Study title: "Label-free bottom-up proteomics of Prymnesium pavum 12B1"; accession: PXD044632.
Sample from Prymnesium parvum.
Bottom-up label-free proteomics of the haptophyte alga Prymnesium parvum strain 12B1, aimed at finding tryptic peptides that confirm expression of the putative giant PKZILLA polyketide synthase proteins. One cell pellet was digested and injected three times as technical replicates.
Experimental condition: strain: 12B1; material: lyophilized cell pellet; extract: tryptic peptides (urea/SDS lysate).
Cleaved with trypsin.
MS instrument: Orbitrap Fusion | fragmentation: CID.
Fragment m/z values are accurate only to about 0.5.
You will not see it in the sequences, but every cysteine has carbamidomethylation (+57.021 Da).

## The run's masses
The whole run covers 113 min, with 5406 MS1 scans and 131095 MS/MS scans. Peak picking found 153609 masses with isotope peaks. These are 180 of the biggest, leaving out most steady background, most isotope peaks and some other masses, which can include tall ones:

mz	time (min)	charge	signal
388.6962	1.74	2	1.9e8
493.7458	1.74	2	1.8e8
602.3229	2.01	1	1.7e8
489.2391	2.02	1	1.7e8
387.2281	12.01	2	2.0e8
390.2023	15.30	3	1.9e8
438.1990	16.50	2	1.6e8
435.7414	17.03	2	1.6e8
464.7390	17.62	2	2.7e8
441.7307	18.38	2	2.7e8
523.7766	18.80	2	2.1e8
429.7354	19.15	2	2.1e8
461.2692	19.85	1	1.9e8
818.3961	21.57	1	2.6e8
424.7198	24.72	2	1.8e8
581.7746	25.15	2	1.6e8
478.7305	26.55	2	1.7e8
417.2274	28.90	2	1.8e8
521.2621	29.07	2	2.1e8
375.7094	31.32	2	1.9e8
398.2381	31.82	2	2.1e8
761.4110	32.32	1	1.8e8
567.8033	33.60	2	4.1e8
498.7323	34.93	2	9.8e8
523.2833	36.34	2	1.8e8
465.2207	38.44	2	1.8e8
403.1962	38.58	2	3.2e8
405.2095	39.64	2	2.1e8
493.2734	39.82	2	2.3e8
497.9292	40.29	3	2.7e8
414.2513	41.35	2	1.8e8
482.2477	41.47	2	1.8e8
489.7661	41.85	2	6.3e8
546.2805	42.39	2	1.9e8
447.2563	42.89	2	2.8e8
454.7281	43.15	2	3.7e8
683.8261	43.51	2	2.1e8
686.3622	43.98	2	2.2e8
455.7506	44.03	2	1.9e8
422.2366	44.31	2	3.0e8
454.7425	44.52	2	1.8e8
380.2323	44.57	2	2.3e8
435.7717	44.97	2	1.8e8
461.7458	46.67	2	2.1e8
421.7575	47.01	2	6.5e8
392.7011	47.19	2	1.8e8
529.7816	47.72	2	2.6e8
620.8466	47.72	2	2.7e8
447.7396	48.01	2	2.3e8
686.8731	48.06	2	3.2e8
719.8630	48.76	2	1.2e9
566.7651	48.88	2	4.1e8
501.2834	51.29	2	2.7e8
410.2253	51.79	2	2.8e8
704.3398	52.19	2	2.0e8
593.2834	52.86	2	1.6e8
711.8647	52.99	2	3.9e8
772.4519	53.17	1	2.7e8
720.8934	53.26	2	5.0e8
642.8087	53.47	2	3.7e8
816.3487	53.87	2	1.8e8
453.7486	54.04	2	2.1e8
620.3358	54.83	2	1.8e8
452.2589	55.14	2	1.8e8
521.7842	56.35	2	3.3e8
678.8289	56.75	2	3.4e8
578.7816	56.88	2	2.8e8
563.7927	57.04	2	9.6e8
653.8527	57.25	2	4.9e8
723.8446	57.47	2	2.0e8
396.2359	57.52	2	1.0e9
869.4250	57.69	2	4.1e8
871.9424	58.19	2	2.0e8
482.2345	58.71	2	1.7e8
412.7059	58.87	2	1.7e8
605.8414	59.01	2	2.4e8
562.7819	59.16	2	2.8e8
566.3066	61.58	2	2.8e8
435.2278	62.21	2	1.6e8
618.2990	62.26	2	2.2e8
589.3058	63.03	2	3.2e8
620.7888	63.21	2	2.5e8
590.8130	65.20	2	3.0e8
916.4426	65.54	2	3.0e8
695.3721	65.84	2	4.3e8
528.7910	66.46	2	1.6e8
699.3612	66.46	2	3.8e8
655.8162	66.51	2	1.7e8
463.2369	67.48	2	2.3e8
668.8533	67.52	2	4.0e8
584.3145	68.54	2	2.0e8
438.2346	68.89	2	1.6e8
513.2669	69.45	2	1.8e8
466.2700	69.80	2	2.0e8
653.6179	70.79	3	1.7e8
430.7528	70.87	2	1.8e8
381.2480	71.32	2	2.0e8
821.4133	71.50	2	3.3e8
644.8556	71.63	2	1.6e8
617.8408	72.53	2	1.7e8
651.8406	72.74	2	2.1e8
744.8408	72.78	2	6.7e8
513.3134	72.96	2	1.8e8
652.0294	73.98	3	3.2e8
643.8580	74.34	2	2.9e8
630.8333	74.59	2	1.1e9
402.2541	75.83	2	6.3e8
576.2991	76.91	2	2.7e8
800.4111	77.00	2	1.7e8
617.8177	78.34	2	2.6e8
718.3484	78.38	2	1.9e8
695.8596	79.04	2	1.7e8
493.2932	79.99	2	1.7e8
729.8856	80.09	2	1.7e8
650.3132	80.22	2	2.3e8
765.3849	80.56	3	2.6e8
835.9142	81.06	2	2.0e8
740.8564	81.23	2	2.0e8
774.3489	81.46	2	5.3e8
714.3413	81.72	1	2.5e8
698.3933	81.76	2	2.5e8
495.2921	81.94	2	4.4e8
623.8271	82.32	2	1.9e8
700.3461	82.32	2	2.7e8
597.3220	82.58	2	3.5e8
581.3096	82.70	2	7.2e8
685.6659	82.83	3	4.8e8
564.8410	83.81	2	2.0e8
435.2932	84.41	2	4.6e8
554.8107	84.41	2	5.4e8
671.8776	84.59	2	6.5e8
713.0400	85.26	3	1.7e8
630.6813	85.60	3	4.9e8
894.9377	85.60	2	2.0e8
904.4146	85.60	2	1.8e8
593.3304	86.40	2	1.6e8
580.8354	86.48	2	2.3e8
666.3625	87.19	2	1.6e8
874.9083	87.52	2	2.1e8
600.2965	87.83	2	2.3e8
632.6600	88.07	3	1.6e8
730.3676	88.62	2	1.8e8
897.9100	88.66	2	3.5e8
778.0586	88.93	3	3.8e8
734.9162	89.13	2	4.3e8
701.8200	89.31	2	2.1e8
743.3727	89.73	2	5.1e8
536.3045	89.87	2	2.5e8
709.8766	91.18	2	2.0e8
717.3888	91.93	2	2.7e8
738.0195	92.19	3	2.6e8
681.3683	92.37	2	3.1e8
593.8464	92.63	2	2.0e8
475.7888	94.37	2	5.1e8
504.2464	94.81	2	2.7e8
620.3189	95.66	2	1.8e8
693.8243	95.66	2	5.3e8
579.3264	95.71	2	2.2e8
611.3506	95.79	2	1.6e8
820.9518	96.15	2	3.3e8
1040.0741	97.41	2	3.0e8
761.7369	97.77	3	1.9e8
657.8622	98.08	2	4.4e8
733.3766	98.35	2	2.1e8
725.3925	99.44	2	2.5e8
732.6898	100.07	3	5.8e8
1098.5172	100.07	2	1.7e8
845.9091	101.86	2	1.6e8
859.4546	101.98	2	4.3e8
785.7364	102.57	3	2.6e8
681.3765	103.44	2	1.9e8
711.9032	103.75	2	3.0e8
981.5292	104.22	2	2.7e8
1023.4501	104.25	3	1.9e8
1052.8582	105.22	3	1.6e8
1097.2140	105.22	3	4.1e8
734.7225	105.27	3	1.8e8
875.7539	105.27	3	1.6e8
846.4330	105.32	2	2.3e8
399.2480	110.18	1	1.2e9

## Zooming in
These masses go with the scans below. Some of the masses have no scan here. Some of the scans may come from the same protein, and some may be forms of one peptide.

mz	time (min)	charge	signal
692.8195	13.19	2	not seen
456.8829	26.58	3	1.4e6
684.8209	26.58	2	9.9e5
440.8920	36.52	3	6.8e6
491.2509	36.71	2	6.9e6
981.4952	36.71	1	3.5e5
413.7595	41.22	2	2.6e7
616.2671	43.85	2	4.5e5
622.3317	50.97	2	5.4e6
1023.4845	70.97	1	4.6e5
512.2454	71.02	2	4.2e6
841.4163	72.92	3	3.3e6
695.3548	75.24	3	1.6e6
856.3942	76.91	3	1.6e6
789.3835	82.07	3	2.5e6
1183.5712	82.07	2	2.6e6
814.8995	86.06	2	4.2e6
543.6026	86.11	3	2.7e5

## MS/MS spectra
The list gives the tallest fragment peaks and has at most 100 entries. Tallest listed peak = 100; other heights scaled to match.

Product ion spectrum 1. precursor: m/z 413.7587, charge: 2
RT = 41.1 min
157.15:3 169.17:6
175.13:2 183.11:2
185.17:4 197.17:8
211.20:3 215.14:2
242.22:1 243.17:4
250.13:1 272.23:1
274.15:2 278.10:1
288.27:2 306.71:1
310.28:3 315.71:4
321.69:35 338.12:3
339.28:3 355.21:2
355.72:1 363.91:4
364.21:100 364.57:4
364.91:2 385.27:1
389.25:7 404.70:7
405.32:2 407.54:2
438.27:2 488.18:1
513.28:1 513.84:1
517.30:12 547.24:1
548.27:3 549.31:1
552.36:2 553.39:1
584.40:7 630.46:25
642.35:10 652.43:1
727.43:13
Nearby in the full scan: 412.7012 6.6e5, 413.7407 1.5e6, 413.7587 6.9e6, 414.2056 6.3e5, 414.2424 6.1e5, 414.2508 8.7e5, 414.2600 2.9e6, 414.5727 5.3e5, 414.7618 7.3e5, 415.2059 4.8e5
Putative IDs: {"AIGPVLTR": "weak"}
From: Rab-GAP TBC domain-containing protein (AB1Y20_009666, A0AB34K6J5), if the peptide is right
Identified fragments: 321.69: y6(2+), 642.35: y6, 389.25: y3, 185.17: b2, 339.28: b4, 438.27: b5

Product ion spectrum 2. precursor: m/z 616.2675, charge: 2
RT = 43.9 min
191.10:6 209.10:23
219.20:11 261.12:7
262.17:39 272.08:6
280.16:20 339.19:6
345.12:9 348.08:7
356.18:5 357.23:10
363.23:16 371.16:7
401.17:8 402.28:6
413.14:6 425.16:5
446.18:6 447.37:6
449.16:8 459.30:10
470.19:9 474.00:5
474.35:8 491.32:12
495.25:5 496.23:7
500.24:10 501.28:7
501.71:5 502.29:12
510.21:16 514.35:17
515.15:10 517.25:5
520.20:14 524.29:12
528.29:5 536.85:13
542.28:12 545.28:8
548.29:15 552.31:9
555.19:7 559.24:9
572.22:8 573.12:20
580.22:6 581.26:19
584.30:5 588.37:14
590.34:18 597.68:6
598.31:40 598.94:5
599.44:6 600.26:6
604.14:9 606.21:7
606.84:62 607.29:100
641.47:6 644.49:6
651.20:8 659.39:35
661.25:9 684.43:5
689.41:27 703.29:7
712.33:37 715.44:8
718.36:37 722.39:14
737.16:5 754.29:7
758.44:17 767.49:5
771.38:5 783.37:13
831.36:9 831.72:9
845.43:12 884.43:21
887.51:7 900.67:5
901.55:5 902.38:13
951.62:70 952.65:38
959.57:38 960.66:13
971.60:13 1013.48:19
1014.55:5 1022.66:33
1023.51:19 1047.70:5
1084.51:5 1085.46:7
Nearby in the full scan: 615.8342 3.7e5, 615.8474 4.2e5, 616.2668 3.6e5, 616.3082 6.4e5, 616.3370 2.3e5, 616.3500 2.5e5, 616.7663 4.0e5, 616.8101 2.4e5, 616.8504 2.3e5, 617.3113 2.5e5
Putative IDs: {"AFETAMAM(ox)ESK": "very strong"}
From: Uncharacterized protein (AB1Y20_021366, A0AB34JJX3)
Identified fragments: 607.29: prec-H2O(2+), 712.33: y6, 884.43: y8, 581.26: y5, 1013.48: y9, 510.21: y4, 363.23: y3, 520.20: b5, 722.39: b7, 783.37: y7, 502.29: b5-H2O, 219.20: b2, 449.16: b4, 1085.46: b10, 191.10: a2, 1014.55: y9 isotope

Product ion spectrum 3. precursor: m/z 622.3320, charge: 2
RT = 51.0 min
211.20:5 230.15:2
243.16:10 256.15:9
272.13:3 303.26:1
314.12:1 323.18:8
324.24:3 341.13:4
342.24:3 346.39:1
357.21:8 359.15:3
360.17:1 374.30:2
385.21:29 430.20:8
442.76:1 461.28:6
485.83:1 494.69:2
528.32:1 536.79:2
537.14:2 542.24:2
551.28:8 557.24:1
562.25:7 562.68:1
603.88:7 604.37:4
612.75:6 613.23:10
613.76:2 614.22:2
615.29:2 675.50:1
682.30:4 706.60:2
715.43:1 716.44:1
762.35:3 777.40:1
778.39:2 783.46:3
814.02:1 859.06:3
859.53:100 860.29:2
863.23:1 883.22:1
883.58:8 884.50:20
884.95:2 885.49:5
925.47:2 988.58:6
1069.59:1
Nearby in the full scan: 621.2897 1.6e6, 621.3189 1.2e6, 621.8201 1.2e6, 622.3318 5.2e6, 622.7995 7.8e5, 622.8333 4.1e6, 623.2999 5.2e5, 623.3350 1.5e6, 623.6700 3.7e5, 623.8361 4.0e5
Putative IDs: {"AALEPSLTSAQR": "very strong"}
From: RGS domain-containing protein (AB1Y20_011006, A0AB34ILD9)
Identified fragments: 859.53: y8, 385.21: b4, 613.23: prec-H2O(2+), 256.15: b3, 357.21: a4 or y3-NH3, 551.28: b6-H2O or y10(2+), 430.20: y8(2+), 562.25: y5, 988.58: y9, 461.28: y4, 682.30: b7, 783.46: b8, 762.35: y7, 494.69: y9(2+), 374.30: y3, 1069.59: b11

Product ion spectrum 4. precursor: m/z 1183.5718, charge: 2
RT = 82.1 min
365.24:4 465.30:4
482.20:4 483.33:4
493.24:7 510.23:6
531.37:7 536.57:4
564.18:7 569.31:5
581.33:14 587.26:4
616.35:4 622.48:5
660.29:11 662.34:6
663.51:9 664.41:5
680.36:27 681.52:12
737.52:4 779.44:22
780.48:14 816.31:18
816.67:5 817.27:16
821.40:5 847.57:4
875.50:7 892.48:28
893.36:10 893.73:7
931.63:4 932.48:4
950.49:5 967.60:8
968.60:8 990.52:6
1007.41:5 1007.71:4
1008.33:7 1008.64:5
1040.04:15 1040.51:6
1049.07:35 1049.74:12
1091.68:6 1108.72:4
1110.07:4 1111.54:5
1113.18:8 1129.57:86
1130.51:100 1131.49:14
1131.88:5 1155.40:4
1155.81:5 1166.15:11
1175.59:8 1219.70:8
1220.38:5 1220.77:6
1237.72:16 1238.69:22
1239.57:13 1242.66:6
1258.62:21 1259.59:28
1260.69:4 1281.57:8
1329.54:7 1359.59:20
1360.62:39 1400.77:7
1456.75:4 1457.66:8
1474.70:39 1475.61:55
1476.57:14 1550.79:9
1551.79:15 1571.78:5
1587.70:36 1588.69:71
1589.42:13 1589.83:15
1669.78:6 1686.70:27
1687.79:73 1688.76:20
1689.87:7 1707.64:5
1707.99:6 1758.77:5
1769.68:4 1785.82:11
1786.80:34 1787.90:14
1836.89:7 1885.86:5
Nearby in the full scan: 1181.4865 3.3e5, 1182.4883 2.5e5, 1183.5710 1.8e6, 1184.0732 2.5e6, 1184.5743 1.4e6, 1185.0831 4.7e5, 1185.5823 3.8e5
Putative IDs: {"AAGAPNVVVLDTEPTDGVESDGPR": "very strong"}
From: Uncharacterized protein (AB1Y20_021366, A0AB34JJX3)
Identified fragments: 1129.57: y11, 1474.70: y14, 1587.70: y15, 892.48: b10, 1686.70: y16, 680.36: b8, 779.44: b9, 1258.62: y12, 1359.59: y13, 816.31: y8, 1237.72: b13, 581.33: b7, 780.48: b9 isotope, 681.52: b8 isotope, 660.29: y6, 1785.82: y17, 893.36: b10 isotope, 663.51: b8-NH3, 1550.79: b16, 1219.70: b13-H2O, 1457.66: y14-NH3, 564.18: b7-NH3, 531.37: y5, 875.50: b10-NH3, 662.34: b8-H2O, 1091.68: b12-NH3, 990.52: b11-NH3, 1669.78: y16-NH3, 1111.54: y11-H2O, 664.41: b8-NH3 isotope, 1007.41: b11, 1108.72: b12, 482.20: b6, 1456.75: y14-H2O, 465.30: b6-NH3

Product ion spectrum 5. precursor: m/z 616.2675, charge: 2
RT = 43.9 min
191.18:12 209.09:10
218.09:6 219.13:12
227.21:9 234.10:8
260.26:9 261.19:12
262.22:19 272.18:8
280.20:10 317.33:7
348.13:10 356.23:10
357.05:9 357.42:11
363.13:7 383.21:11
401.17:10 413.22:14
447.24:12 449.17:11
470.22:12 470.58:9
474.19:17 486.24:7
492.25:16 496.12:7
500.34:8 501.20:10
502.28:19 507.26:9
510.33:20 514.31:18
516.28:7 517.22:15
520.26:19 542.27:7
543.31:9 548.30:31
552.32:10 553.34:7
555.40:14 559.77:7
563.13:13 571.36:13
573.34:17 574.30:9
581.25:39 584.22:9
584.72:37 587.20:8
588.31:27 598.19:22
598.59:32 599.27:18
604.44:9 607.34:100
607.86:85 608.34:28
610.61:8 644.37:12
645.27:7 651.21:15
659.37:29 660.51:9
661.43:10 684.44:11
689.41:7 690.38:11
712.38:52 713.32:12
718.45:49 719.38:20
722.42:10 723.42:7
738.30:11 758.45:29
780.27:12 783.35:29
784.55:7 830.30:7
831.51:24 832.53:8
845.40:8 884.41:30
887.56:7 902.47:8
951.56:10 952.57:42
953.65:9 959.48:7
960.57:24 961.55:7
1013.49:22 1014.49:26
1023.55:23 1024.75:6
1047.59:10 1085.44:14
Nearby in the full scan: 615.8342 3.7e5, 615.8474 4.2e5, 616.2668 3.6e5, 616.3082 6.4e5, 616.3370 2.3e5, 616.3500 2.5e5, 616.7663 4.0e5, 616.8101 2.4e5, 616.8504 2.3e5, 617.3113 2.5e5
Same precursor as scan 2 and at about the same time. Recurring here: scan 2's b10, y3, y4, y5, y6, y7, y8 and y9.
Putative IDs: {"AFETAMAM(ox)ESK": "very strong"}
From: Uncharacterized protein (AB1Y20_021366, A0AB34JJX3)
Identified fragments: 607.34: prec-H2O(2+), 712.38: y6, 581.25: y5, 884.41: y8, 783.35: y7, 1013.49: y9, 510.33: y4, 520.26: b5, 502.28: b5-H2O, 492.25: y4-H2O or a5, 651.21: b6, 1085.44: b10, 713.32: y6 isotope, 219.13: b2, 191.18: a2, 449.17: b4, 722.42: b7, 348.13: b3, 507.26: y9(2+), 234.10: y2, 363.13: y3, 784.55: y7 isotope

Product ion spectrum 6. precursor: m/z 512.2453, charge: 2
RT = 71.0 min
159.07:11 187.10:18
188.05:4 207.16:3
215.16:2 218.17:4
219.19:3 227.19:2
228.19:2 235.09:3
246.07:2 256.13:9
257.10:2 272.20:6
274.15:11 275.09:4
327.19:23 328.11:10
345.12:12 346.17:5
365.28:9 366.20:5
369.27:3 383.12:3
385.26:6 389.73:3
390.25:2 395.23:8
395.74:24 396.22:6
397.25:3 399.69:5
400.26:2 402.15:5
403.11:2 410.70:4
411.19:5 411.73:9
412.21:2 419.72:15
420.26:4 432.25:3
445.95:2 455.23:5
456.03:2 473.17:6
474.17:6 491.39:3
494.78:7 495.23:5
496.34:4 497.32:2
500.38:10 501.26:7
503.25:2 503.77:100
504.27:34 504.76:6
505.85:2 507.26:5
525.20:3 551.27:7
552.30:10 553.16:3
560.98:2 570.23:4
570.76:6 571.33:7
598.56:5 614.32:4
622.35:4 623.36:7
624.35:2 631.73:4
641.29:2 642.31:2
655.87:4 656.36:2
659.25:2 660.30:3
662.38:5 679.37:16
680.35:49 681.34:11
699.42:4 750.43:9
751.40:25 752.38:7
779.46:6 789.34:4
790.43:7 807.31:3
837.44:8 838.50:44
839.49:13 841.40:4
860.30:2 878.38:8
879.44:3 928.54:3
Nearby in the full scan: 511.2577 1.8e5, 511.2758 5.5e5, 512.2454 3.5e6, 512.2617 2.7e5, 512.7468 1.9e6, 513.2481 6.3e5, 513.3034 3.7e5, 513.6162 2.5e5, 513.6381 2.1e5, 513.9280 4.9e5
Putative IDs: {"DASAGAWFAK": "very strong"}
From: Uncharacterized protein (AB1Y20_021366, A0AB34JJX3)
Identified fragments: 327.19: b4-H2O, 187.10: b2, 679.37: y6, 345.12: b4, 274.15: b3, 256.13: b3-H2O, 365.28: y3, 750.43: y7, 837.44: y8, 551.27: y4, 473.17: b6, 455.23: b6-H2O, 662.38: y6-NH3, 402.15: b5, 622.35: y5, 218.17: y2, 641.29: b7-H2O, 659.25: b7

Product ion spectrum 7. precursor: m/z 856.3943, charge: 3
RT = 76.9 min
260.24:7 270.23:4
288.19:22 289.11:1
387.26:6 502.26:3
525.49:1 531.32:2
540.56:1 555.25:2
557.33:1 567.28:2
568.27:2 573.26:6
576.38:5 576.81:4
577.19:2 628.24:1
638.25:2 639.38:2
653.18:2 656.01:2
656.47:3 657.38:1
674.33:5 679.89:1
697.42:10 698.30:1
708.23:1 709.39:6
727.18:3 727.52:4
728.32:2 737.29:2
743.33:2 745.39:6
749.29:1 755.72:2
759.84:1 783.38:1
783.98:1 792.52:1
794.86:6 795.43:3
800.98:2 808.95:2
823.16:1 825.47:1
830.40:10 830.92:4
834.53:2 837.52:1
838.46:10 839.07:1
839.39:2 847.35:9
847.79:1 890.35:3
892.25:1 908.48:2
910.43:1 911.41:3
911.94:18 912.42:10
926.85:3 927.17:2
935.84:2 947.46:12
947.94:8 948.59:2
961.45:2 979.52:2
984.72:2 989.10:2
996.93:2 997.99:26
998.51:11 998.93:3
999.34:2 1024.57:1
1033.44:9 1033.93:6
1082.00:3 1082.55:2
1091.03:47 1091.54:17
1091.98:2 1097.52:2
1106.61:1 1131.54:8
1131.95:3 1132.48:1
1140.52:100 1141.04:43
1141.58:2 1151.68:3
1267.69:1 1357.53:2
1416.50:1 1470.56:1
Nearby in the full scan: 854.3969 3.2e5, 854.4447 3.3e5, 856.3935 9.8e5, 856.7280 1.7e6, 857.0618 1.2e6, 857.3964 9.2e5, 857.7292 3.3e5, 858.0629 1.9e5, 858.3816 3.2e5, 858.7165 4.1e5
Putative IDs: {"TWVDATAYADCTDQQQRPELAK": "very strong"}
From: RGS domain-containing protein (AB1Y20_011006, A0AB34ILD9)
Identified fragments: 1140.52: y20(2+), 1091.03: y19(2+), 997.99: y17(2+), 288.19: b2, 911.94: y15(2+), 947.46: y16(2+), 830.40: y14(2+), 1033.44: y18(2+), 1131.54: y20-H2O(2+), 260.24: a2, 794.86: y13(2+), 573.26: b5, 387.26: b3, 745.39: b7, 674.33: b6, 1082.00: y19-H2O(2+), 656.47: b6-H2O, 502.26: b4, 890.35: b8-H2O, 979.52: b9, 989.10: y17-H2O(2+), 657.38: b6-H2O isotope

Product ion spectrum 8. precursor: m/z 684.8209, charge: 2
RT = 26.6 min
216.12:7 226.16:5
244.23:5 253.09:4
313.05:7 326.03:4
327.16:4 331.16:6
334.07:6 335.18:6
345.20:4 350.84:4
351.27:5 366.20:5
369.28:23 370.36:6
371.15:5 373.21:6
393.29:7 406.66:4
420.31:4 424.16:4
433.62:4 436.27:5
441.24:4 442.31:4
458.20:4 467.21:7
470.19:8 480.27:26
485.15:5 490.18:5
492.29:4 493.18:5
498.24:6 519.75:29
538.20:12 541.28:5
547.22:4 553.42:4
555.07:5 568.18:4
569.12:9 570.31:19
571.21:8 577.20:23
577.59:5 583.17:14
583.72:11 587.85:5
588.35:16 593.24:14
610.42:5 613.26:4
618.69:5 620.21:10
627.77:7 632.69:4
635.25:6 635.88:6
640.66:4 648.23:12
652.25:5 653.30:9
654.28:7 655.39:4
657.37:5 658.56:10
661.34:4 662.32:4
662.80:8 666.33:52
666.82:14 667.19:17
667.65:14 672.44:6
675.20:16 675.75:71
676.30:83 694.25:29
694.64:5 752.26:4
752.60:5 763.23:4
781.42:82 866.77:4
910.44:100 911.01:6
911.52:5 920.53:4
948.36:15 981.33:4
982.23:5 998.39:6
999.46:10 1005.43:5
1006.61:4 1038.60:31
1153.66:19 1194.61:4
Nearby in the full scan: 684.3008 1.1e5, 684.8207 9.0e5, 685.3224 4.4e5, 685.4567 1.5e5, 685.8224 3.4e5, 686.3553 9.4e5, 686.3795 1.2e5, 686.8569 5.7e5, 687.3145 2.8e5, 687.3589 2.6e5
Putative IDs: {"NTDKESTLSSMR": "very strong"}
From: RGS domain-containing protein (AB1Y20_011006, A0AB34ILD9)
Identified fragments: 910.44: y8, 781.42: y7, 675.75: prec-H2O(2+), 1038.60: y9, 694.25: y6, 519.75: y9(2+), 480.27: y4, 577.20: y10(2+), 570.31: b5-H2O, 1153.66: y10, 588.35: b5, 675.20: b6, 593.24: y5, 393.29: y3, 216.12: b2, 331.16: b3, 657.37: b6-H2O, 1194.61: b11, 442.31: b4-NH3, 441.24: b4-H2O

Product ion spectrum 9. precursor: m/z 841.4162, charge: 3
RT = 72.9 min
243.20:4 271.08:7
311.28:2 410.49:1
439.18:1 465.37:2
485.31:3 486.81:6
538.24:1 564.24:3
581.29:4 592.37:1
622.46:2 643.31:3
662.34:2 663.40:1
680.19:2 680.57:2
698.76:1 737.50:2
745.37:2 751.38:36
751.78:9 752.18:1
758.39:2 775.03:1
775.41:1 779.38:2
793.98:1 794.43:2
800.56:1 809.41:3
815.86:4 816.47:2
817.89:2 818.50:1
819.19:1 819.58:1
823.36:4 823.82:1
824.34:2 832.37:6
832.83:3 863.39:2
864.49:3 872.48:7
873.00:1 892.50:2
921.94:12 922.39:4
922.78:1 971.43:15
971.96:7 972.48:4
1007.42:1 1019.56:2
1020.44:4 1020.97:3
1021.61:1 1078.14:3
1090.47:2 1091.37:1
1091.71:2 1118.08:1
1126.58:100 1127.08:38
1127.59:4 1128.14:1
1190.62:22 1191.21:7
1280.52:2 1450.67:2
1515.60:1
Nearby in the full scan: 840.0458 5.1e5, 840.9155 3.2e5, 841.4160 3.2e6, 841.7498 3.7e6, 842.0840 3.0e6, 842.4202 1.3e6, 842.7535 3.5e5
Relative to scan 4, the neutral mass is about 156.10 Da heavier. The peaks in common include scan 4's b7 and b8. Shifted by that mass: scan 4's y6 to 816.47 (y7 here).
Putative IDs: {"AAGAPNVVVLDTEPTDGVESDGPRR": "very strong"}
From: Uncharacterized protein (AB1Y20_021366, A0AB34JJX3)
Identified fragments: 1126.58: y21(2+), 751.38: y21(3+), 1190.62: y23(2+), 971.43: y18(2+), 921.94: y17(2+), 872.48: y16(2+), 271.08: b4, 486.81: y9(2+), 815.86: y15(2+), 581.29: b7, 1020.97: y19(2+), 564.24: b7-NH3, 485.31: y4, 643.31: y12(2+), 1078.14: y20(2+), 863.39: y16-H2O(2+), 758.39: y14(2+), 816.47: y7, 662.34: b8-H2O, 680.57: b8

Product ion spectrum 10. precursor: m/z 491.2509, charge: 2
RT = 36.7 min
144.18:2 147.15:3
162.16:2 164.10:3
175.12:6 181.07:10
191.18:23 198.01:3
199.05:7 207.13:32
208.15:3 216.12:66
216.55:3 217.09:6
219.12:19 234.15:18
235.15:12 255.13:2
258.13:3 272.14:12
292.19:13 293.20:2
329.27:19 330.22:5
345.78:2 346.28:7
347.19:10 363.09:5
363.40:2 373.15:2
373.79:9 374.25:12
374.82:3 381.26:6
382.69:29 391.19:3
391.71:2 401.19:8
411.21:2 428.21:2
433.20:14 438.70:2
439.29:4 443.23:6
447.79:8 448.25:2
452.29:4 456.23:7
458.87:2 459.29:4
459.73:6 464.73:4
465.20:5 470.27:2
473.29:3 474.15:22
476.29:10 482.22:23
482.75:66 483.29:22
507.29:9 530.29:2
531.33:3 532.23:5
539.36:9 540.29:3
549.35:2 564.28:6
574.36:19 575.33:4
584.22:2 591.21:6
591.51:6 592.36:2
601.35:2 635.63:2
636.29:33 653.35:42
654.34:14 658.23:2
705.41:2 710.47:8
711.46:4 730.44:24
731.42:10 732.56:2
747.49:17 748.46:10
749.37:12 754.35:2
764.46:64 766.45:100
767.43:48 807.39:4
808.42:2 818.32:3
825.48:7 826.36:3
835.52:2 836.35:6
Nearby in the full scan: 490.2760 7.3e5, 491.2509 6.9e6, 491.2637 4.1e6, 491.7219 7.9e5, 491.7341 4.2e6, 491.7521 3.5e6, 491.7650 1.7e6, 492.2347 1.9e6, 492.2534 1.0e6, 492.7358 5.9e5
Putative IDs: {"SQLNSAFSK": "very strong"}
From: Uncharacterized protein (AB1Y20_021366, A0AB34JJX3)
Identified fragments: 766.45: y7, 216.12: b2, 767.43: y7 isotope, 653.35: y6, 636.29: y6-NH3, 730.44: b7-H2O, 482.22: prec-H2O(2+), 329.27: b3, 234.15: y2, 654.34: y6 isotope, 749.37: y7-NH3, 731.42: b7-H2O isotope, 539.36: y5, 199.05: b2-NH3, 381.26: y3, 443.23: b4, 452.29: y4, 540.29: y5 isotope, 147.15: y1, 835.52: b8, 530.29: b5, 601.35: b6

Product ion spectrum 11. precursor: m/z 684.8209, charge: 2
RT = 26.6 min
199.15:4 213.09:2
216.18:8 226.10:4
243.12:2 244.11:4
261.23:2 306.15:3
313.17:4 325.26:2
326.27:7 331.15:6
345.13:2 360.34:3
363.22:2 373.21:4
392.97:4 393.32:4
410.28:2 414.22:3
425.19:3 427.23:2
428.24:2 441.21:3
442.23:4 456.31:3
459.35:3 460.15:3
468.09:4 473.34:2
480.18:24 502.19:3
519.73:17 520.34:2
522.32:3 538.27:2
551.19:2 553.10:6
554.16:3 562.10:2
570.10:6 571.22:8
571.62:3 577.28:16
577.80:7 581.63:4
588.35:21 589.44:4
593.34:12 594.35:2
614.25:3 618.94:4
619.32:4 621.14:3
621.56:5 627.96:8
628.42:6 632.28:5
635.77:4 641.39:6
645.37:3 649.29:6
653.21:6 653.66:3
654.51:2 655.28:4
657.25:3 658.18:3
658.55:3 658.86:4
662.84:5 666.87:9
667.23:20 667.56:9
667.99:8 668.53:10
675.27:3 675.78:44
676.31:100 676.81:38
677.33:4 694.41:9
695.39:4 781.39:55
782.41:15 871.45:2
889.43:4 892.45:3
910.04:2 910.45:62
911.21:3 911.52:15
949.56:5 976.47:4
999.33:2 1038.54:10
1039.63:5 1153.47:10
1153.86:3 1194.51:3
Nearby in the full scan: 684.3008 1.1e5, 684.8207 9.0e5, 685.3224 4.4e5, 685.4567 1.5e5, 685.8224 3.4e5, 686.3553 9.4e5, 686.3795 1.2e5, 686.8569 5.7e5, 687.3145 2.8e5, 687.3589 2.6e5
Same precursor as scan 8 and at about the same time. Shared peaks include that scan's y5, y6, y7, y8, y9, y9(2+), y10 and y10(2+).
Putative IDs: {"NTDKESTLSSMR": "very strong"}
From: RGS domain-containing protein (AB1Y20_011006, A0AB34ILD9)
Identified fragments: 676.31: prec-H2O(2+), 910.45: y8, 781.39: y7, 480.18: y4, 588.35: b5, 519.73: y9(2+), 577.28: y10(2+), 782.41: y7 isotope, 593.34: y5, 1153.47: y10, 1038.54: y9, 694.41: y6, 216.18: b2, 571.22: b5-NH3, 331.15: b3, 1039.63: y9 isotope, 589.44: b5 isotope, 199.15: b2-NH3, 695.39: y6 isotope, 889.43: b8, 976.47: b9, 393.32: y3, 313.17: b3-H2O, 442.23: b4-NH3, 675.27: b6, 657.25: b6-H2O, 892.45: y8-H2O, 306.15: y2, 459.35: b4, 1194.51: b11, 441.21: b4-H2O, 594.35: y5 isotope, 871.45: b8-H2O

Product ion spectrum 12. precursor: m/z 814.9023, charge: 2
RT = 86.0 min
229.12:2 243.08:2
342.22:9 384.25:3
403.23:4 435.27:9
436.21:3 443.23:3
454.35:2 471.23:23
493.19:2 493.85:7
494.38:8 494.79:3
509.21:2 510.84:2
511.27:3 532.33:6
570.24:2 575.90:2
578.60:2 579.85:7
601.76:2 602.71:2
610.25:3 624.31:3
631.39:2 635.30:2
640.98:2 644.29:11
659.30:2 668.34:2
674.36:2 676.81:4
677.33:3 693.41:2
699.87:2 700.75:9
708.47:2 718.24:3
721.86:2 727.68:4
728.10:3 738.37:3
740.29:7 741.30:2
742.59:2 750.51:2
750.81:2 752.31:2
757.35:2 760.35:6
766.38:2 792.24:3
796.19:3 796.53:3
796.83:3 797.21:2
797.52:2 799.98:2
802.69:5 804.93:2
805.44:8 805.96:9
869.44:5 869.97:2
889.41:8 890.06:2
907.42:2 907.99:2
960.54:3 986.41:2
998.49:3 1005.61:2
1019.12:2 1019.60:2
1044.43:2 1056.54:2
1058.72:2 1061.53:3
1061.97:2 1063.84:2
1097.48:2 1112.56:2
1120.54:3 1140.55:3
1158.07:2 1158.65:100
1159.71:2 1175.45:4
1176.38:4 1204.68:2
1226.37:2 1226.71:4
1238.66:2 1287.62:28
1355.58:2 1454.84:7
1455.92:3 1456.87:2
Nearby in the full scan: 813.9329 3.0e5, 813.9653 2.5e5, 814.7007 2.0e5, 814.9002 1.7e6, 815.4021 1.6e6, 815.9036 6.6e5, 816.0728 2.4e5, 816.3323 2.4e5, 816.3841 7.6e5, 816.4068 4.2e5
Putative IDs: {"DLIEPTAEEVEEVR": "very strong"}
From: RGS domain-containing protein (AB1Y20_011006, A0AB34ILD9)
Identified fragments: 1158.65: y10, 1287.62: y11, 471.23: b4, 644.29: y11(2+), 342.22: b3, 805.96: prec-H2O(2+), 700.75: y12(2+), 889.41: y7, 1454.84: b13, 579.85: y10(2+), 740.29: b7, 760.35: y6, 532.33: y4, 869.44: b8, 403.23: y3, 1226.71: b11, 1455.92: b13 isotope, 1140.55: y10-H2O, 960.54: y8, 998.49: b9, 443.23: a4, 1061.53: y9, 631.39: y5, 1097.48: b10, 1159.71: y10 isotope, 1044.43: y9-NH3, 741.30: b7 isotope

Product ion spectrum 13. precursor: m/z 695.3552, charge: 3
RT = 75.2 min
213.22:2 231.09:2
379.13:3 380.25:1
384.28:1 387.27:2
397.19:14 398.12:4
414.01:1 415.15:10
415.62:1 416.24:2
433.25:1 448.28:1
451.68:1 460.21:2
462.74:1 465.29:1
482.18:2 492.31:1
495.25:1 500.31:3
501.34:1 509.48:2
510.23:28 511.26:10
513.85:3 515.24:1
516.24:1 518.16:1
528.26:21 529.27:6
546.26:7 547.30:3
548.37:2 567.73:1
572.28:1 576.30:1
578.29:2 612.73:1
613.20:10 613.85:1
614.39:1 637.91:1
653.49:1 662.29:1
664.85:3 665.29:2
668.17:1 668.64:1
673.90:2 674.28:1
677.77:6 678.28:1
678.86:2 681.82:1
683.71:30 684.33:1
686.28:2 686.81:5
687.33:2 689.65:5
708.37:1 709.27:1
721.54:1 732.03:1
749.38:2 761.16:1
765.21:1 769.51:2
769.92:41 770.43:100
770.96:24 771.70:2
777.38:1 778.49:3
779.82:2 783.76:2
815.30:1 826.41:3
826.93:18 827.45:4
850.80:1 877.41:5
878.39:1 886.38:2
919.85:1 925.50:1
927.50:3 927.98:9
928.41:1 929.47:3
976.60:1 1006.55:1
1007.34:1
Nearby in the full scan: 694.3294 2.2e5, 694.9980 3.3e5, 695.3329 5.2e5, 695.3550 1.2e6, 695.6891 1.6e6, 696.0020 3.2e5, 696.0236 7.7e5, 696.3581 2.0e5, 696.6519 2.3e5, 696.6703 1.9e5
Putative IDs: {"ETTTLPINQLASSHDSTLR": "strong"}
From: RGS domain-containing protein (AB1Y20_011006, A0AB34ILD9)
Identified fragments: 769.92: y14(2+), 528.26: b5-H2O, 826.93: y15(2+), 415.15: b4-H2O, 927.98: y17(2+), 546.26: b5, 529.27: b5-H2O isotope, 689.65: prec-H2O(3+), 513.85: y14(3+), 664.85: y12(2+)

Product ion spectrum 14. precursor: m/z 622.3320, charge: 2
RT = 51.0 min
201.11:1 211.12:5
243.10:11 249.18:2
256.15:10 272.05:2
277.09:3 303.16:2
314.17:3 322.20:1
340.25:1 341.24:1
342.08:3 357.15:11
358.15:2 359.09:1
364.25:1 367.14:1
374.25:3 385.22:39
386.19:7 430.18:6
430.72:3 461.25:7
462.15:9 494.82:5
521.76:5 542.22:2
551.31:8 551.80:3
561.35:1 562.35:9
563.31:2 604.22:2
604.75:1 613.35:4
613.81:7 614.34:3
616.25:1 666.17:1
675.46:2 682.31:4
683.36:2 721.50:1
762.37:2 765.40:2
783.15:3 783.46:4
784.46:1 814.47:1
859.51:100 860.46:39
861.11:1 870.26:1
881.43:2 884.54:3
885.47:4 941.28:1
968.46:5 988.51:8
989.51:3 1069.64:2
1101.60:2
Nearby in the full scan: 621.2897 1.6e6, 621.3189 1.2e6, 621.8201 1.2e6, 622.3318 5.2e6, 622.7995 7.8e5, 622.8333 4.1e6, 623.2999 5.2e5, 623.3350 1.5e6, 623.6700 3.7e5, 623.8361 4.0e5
Same precursor as scan 3 and at about the same time. Recurring here: that scan's b11, y3, y4, y5, y8, y8(2+), y9 and y9(2+).
Putative IDs: {"AALEPSLTSAQR": "very strong"}
From: RGS domain-containing protein (AB1Y20_011006, A0AB34ILD9)
Identified fragments: 859.51: y8, 385.22: b4, 860.46: y8 isotope, 357.15: a4 or y3-NH3, 256.15: b3, 562.35: y5, 551.31: b6-H2O or y10(2+), 988.51: y9, 386.19: b4 isotope, 461.25: y4, 430.18: y8(2+), 494.82: y9(2+), 613.35: prec-H2O(2+), 783.46: b8, 682.31: b7, 374.25: y3, 989.51: y9 isotope, 563.31: y5 isotope, 1069.64: b11, 683.36: b7 isotope, 784.46: b8 isotope

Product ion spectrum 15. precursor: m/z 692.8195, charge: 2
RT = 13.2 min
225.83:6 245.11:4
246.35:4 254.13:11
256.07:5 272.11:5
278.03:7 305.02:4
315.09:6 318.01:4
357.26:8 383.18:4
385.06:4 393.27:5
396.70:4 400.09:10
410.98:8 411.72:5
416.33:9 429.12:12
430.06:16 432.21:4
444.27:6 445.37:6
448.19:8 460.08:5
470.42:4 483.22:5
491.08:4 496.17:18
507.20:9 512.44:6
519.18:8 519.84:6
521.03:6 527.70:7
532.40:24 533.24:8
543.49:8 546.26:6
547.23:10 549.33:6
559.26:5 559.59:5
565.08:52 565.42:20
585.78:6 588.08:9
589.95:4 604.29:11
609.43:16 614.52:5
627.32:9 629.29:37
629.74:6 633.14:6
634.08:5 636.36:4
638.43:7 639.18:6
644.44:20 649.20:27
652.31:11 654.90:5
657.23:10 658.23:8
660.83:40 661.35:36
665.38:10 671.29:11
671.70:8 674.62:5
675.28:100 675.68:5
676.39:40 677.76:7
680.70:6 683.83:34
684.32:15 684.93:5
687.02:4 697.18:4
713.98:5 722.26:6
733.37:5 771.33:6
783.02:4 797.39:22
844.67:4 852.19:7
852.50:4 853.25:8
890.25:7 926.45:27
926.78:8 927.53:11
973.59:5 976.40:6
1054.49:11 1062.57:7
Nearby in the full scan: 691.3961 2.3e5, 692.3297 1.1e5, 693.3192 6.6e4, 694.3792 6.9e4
Relative to scan 8, this peptide measures about 16.00 Da heavier. Shared peaks include scan 8's b6. Moved by the same mass: scan 8's y4 to 496.17, y5 to 609.43, y7 to 797.39, y8 to 926.45, y9 to 1054.49.
Putative IDs: {"NTDKESTLSSM(ox)R": "very strong"}
From: RGS domain-containing protein (AB1Y20_011006, A0AB34ILD9)
Identified fragments: 675.28: b6, 683.83: prec-H2O(2+), 926.45: y8, 532.40: b10(2+), 797.39: y7, 496.17: y4, 609.43: y5, 1054.49: y9, 657.23: b6-H2O, 976.40: b9

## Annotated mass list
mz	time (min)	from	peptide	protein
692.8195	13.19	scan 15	NTDKESTLSSM(ox)R	RGS domain-containing protein (A0AB34ILD9)
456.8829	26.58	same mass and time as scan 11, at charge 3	NTDKESTLSSMR	RGS domain-containing protein (A0AB34ILD9)
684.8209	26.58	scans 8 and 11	NTDKESTLSSMR	RGS domain-containing protein (A0AB34ILD9)
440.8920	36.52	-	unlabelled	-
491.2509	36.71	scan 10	SQLNSAFSK	Uncharacterized protein (A0AB34JJX3)
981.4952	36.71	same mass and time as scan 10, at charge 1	SQLNSAFSK	Uncharacterized protein (A0AB34JJX3)
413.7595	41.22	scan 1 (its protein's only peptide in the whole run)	AIGPVLTR (uncertain)	Rab-GAP TBC domain-containing protein (A0AB34K6J5), if the peptide is right (rests on one peptide)
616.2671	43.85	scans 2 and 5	AFETAMAM(ox)ESK	Uncharacterized protein (A0AB34JJX3)
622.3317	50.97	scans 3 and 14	AALEPSLTSAQR	RGS domain-containing protein (A0AB34ILD9)
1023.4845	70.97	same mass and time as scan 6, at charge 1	DASAGAWFAK	Uncharacterized protein (A0AB34JJX3)
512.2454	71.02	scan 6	DASAGAWFAK	Uncharacterized protein (A0AB34JJX3)
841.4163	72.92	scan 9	AAGAPNVVVLDTEPTDGVESDGPRR	Uncharacterized protein (A0AB34JJX3)
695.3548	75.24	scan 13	ETTTLPINQLASSHDSTLR	RGS domain-containing protein (A0AB34ILD9)
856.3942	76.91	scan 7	TWVDATAYADCTDQQQRPELAK	RGS domain-containing protein (A0AB34ILD9)
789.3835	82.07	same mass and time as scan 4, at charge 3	AAGAPNVVVLDTEPTDGVESDGPR	Uncharacterized protein (A0AB34JJX3)
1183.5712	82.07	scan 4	AAGAPNVVVLDTEPTDGVESDGPR	Uncharacterized protein (A0AB34JJX3)
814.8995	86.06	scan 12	DLIEPTAEEVEEVR	RGS domain-containing protein (A0AB34ILD9)
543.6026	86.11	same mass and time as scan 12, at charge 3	DLIEPTAEEVEEVR	RGS domain-containing protein (A0AB34ILD9)

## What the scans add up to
- Scans 2, 4, 5, 6, 9 and 10: 5 peptides of Uncharacterized protein (AB1Y20_021366, A0AB34JJX3). These scans cover residues 113-147, 327-337 and 467-475 of its 579 residues.
- Scans 3, 7, 8, 11, 12, 13, 14 and 15: 5 peptides of RGS domain-containing protein (AB1Y20_011006, A0AB34ILD9). These scans cover residues 105-116, 147-160, 192-210, 245-256 and 261-282 of its 385 residues.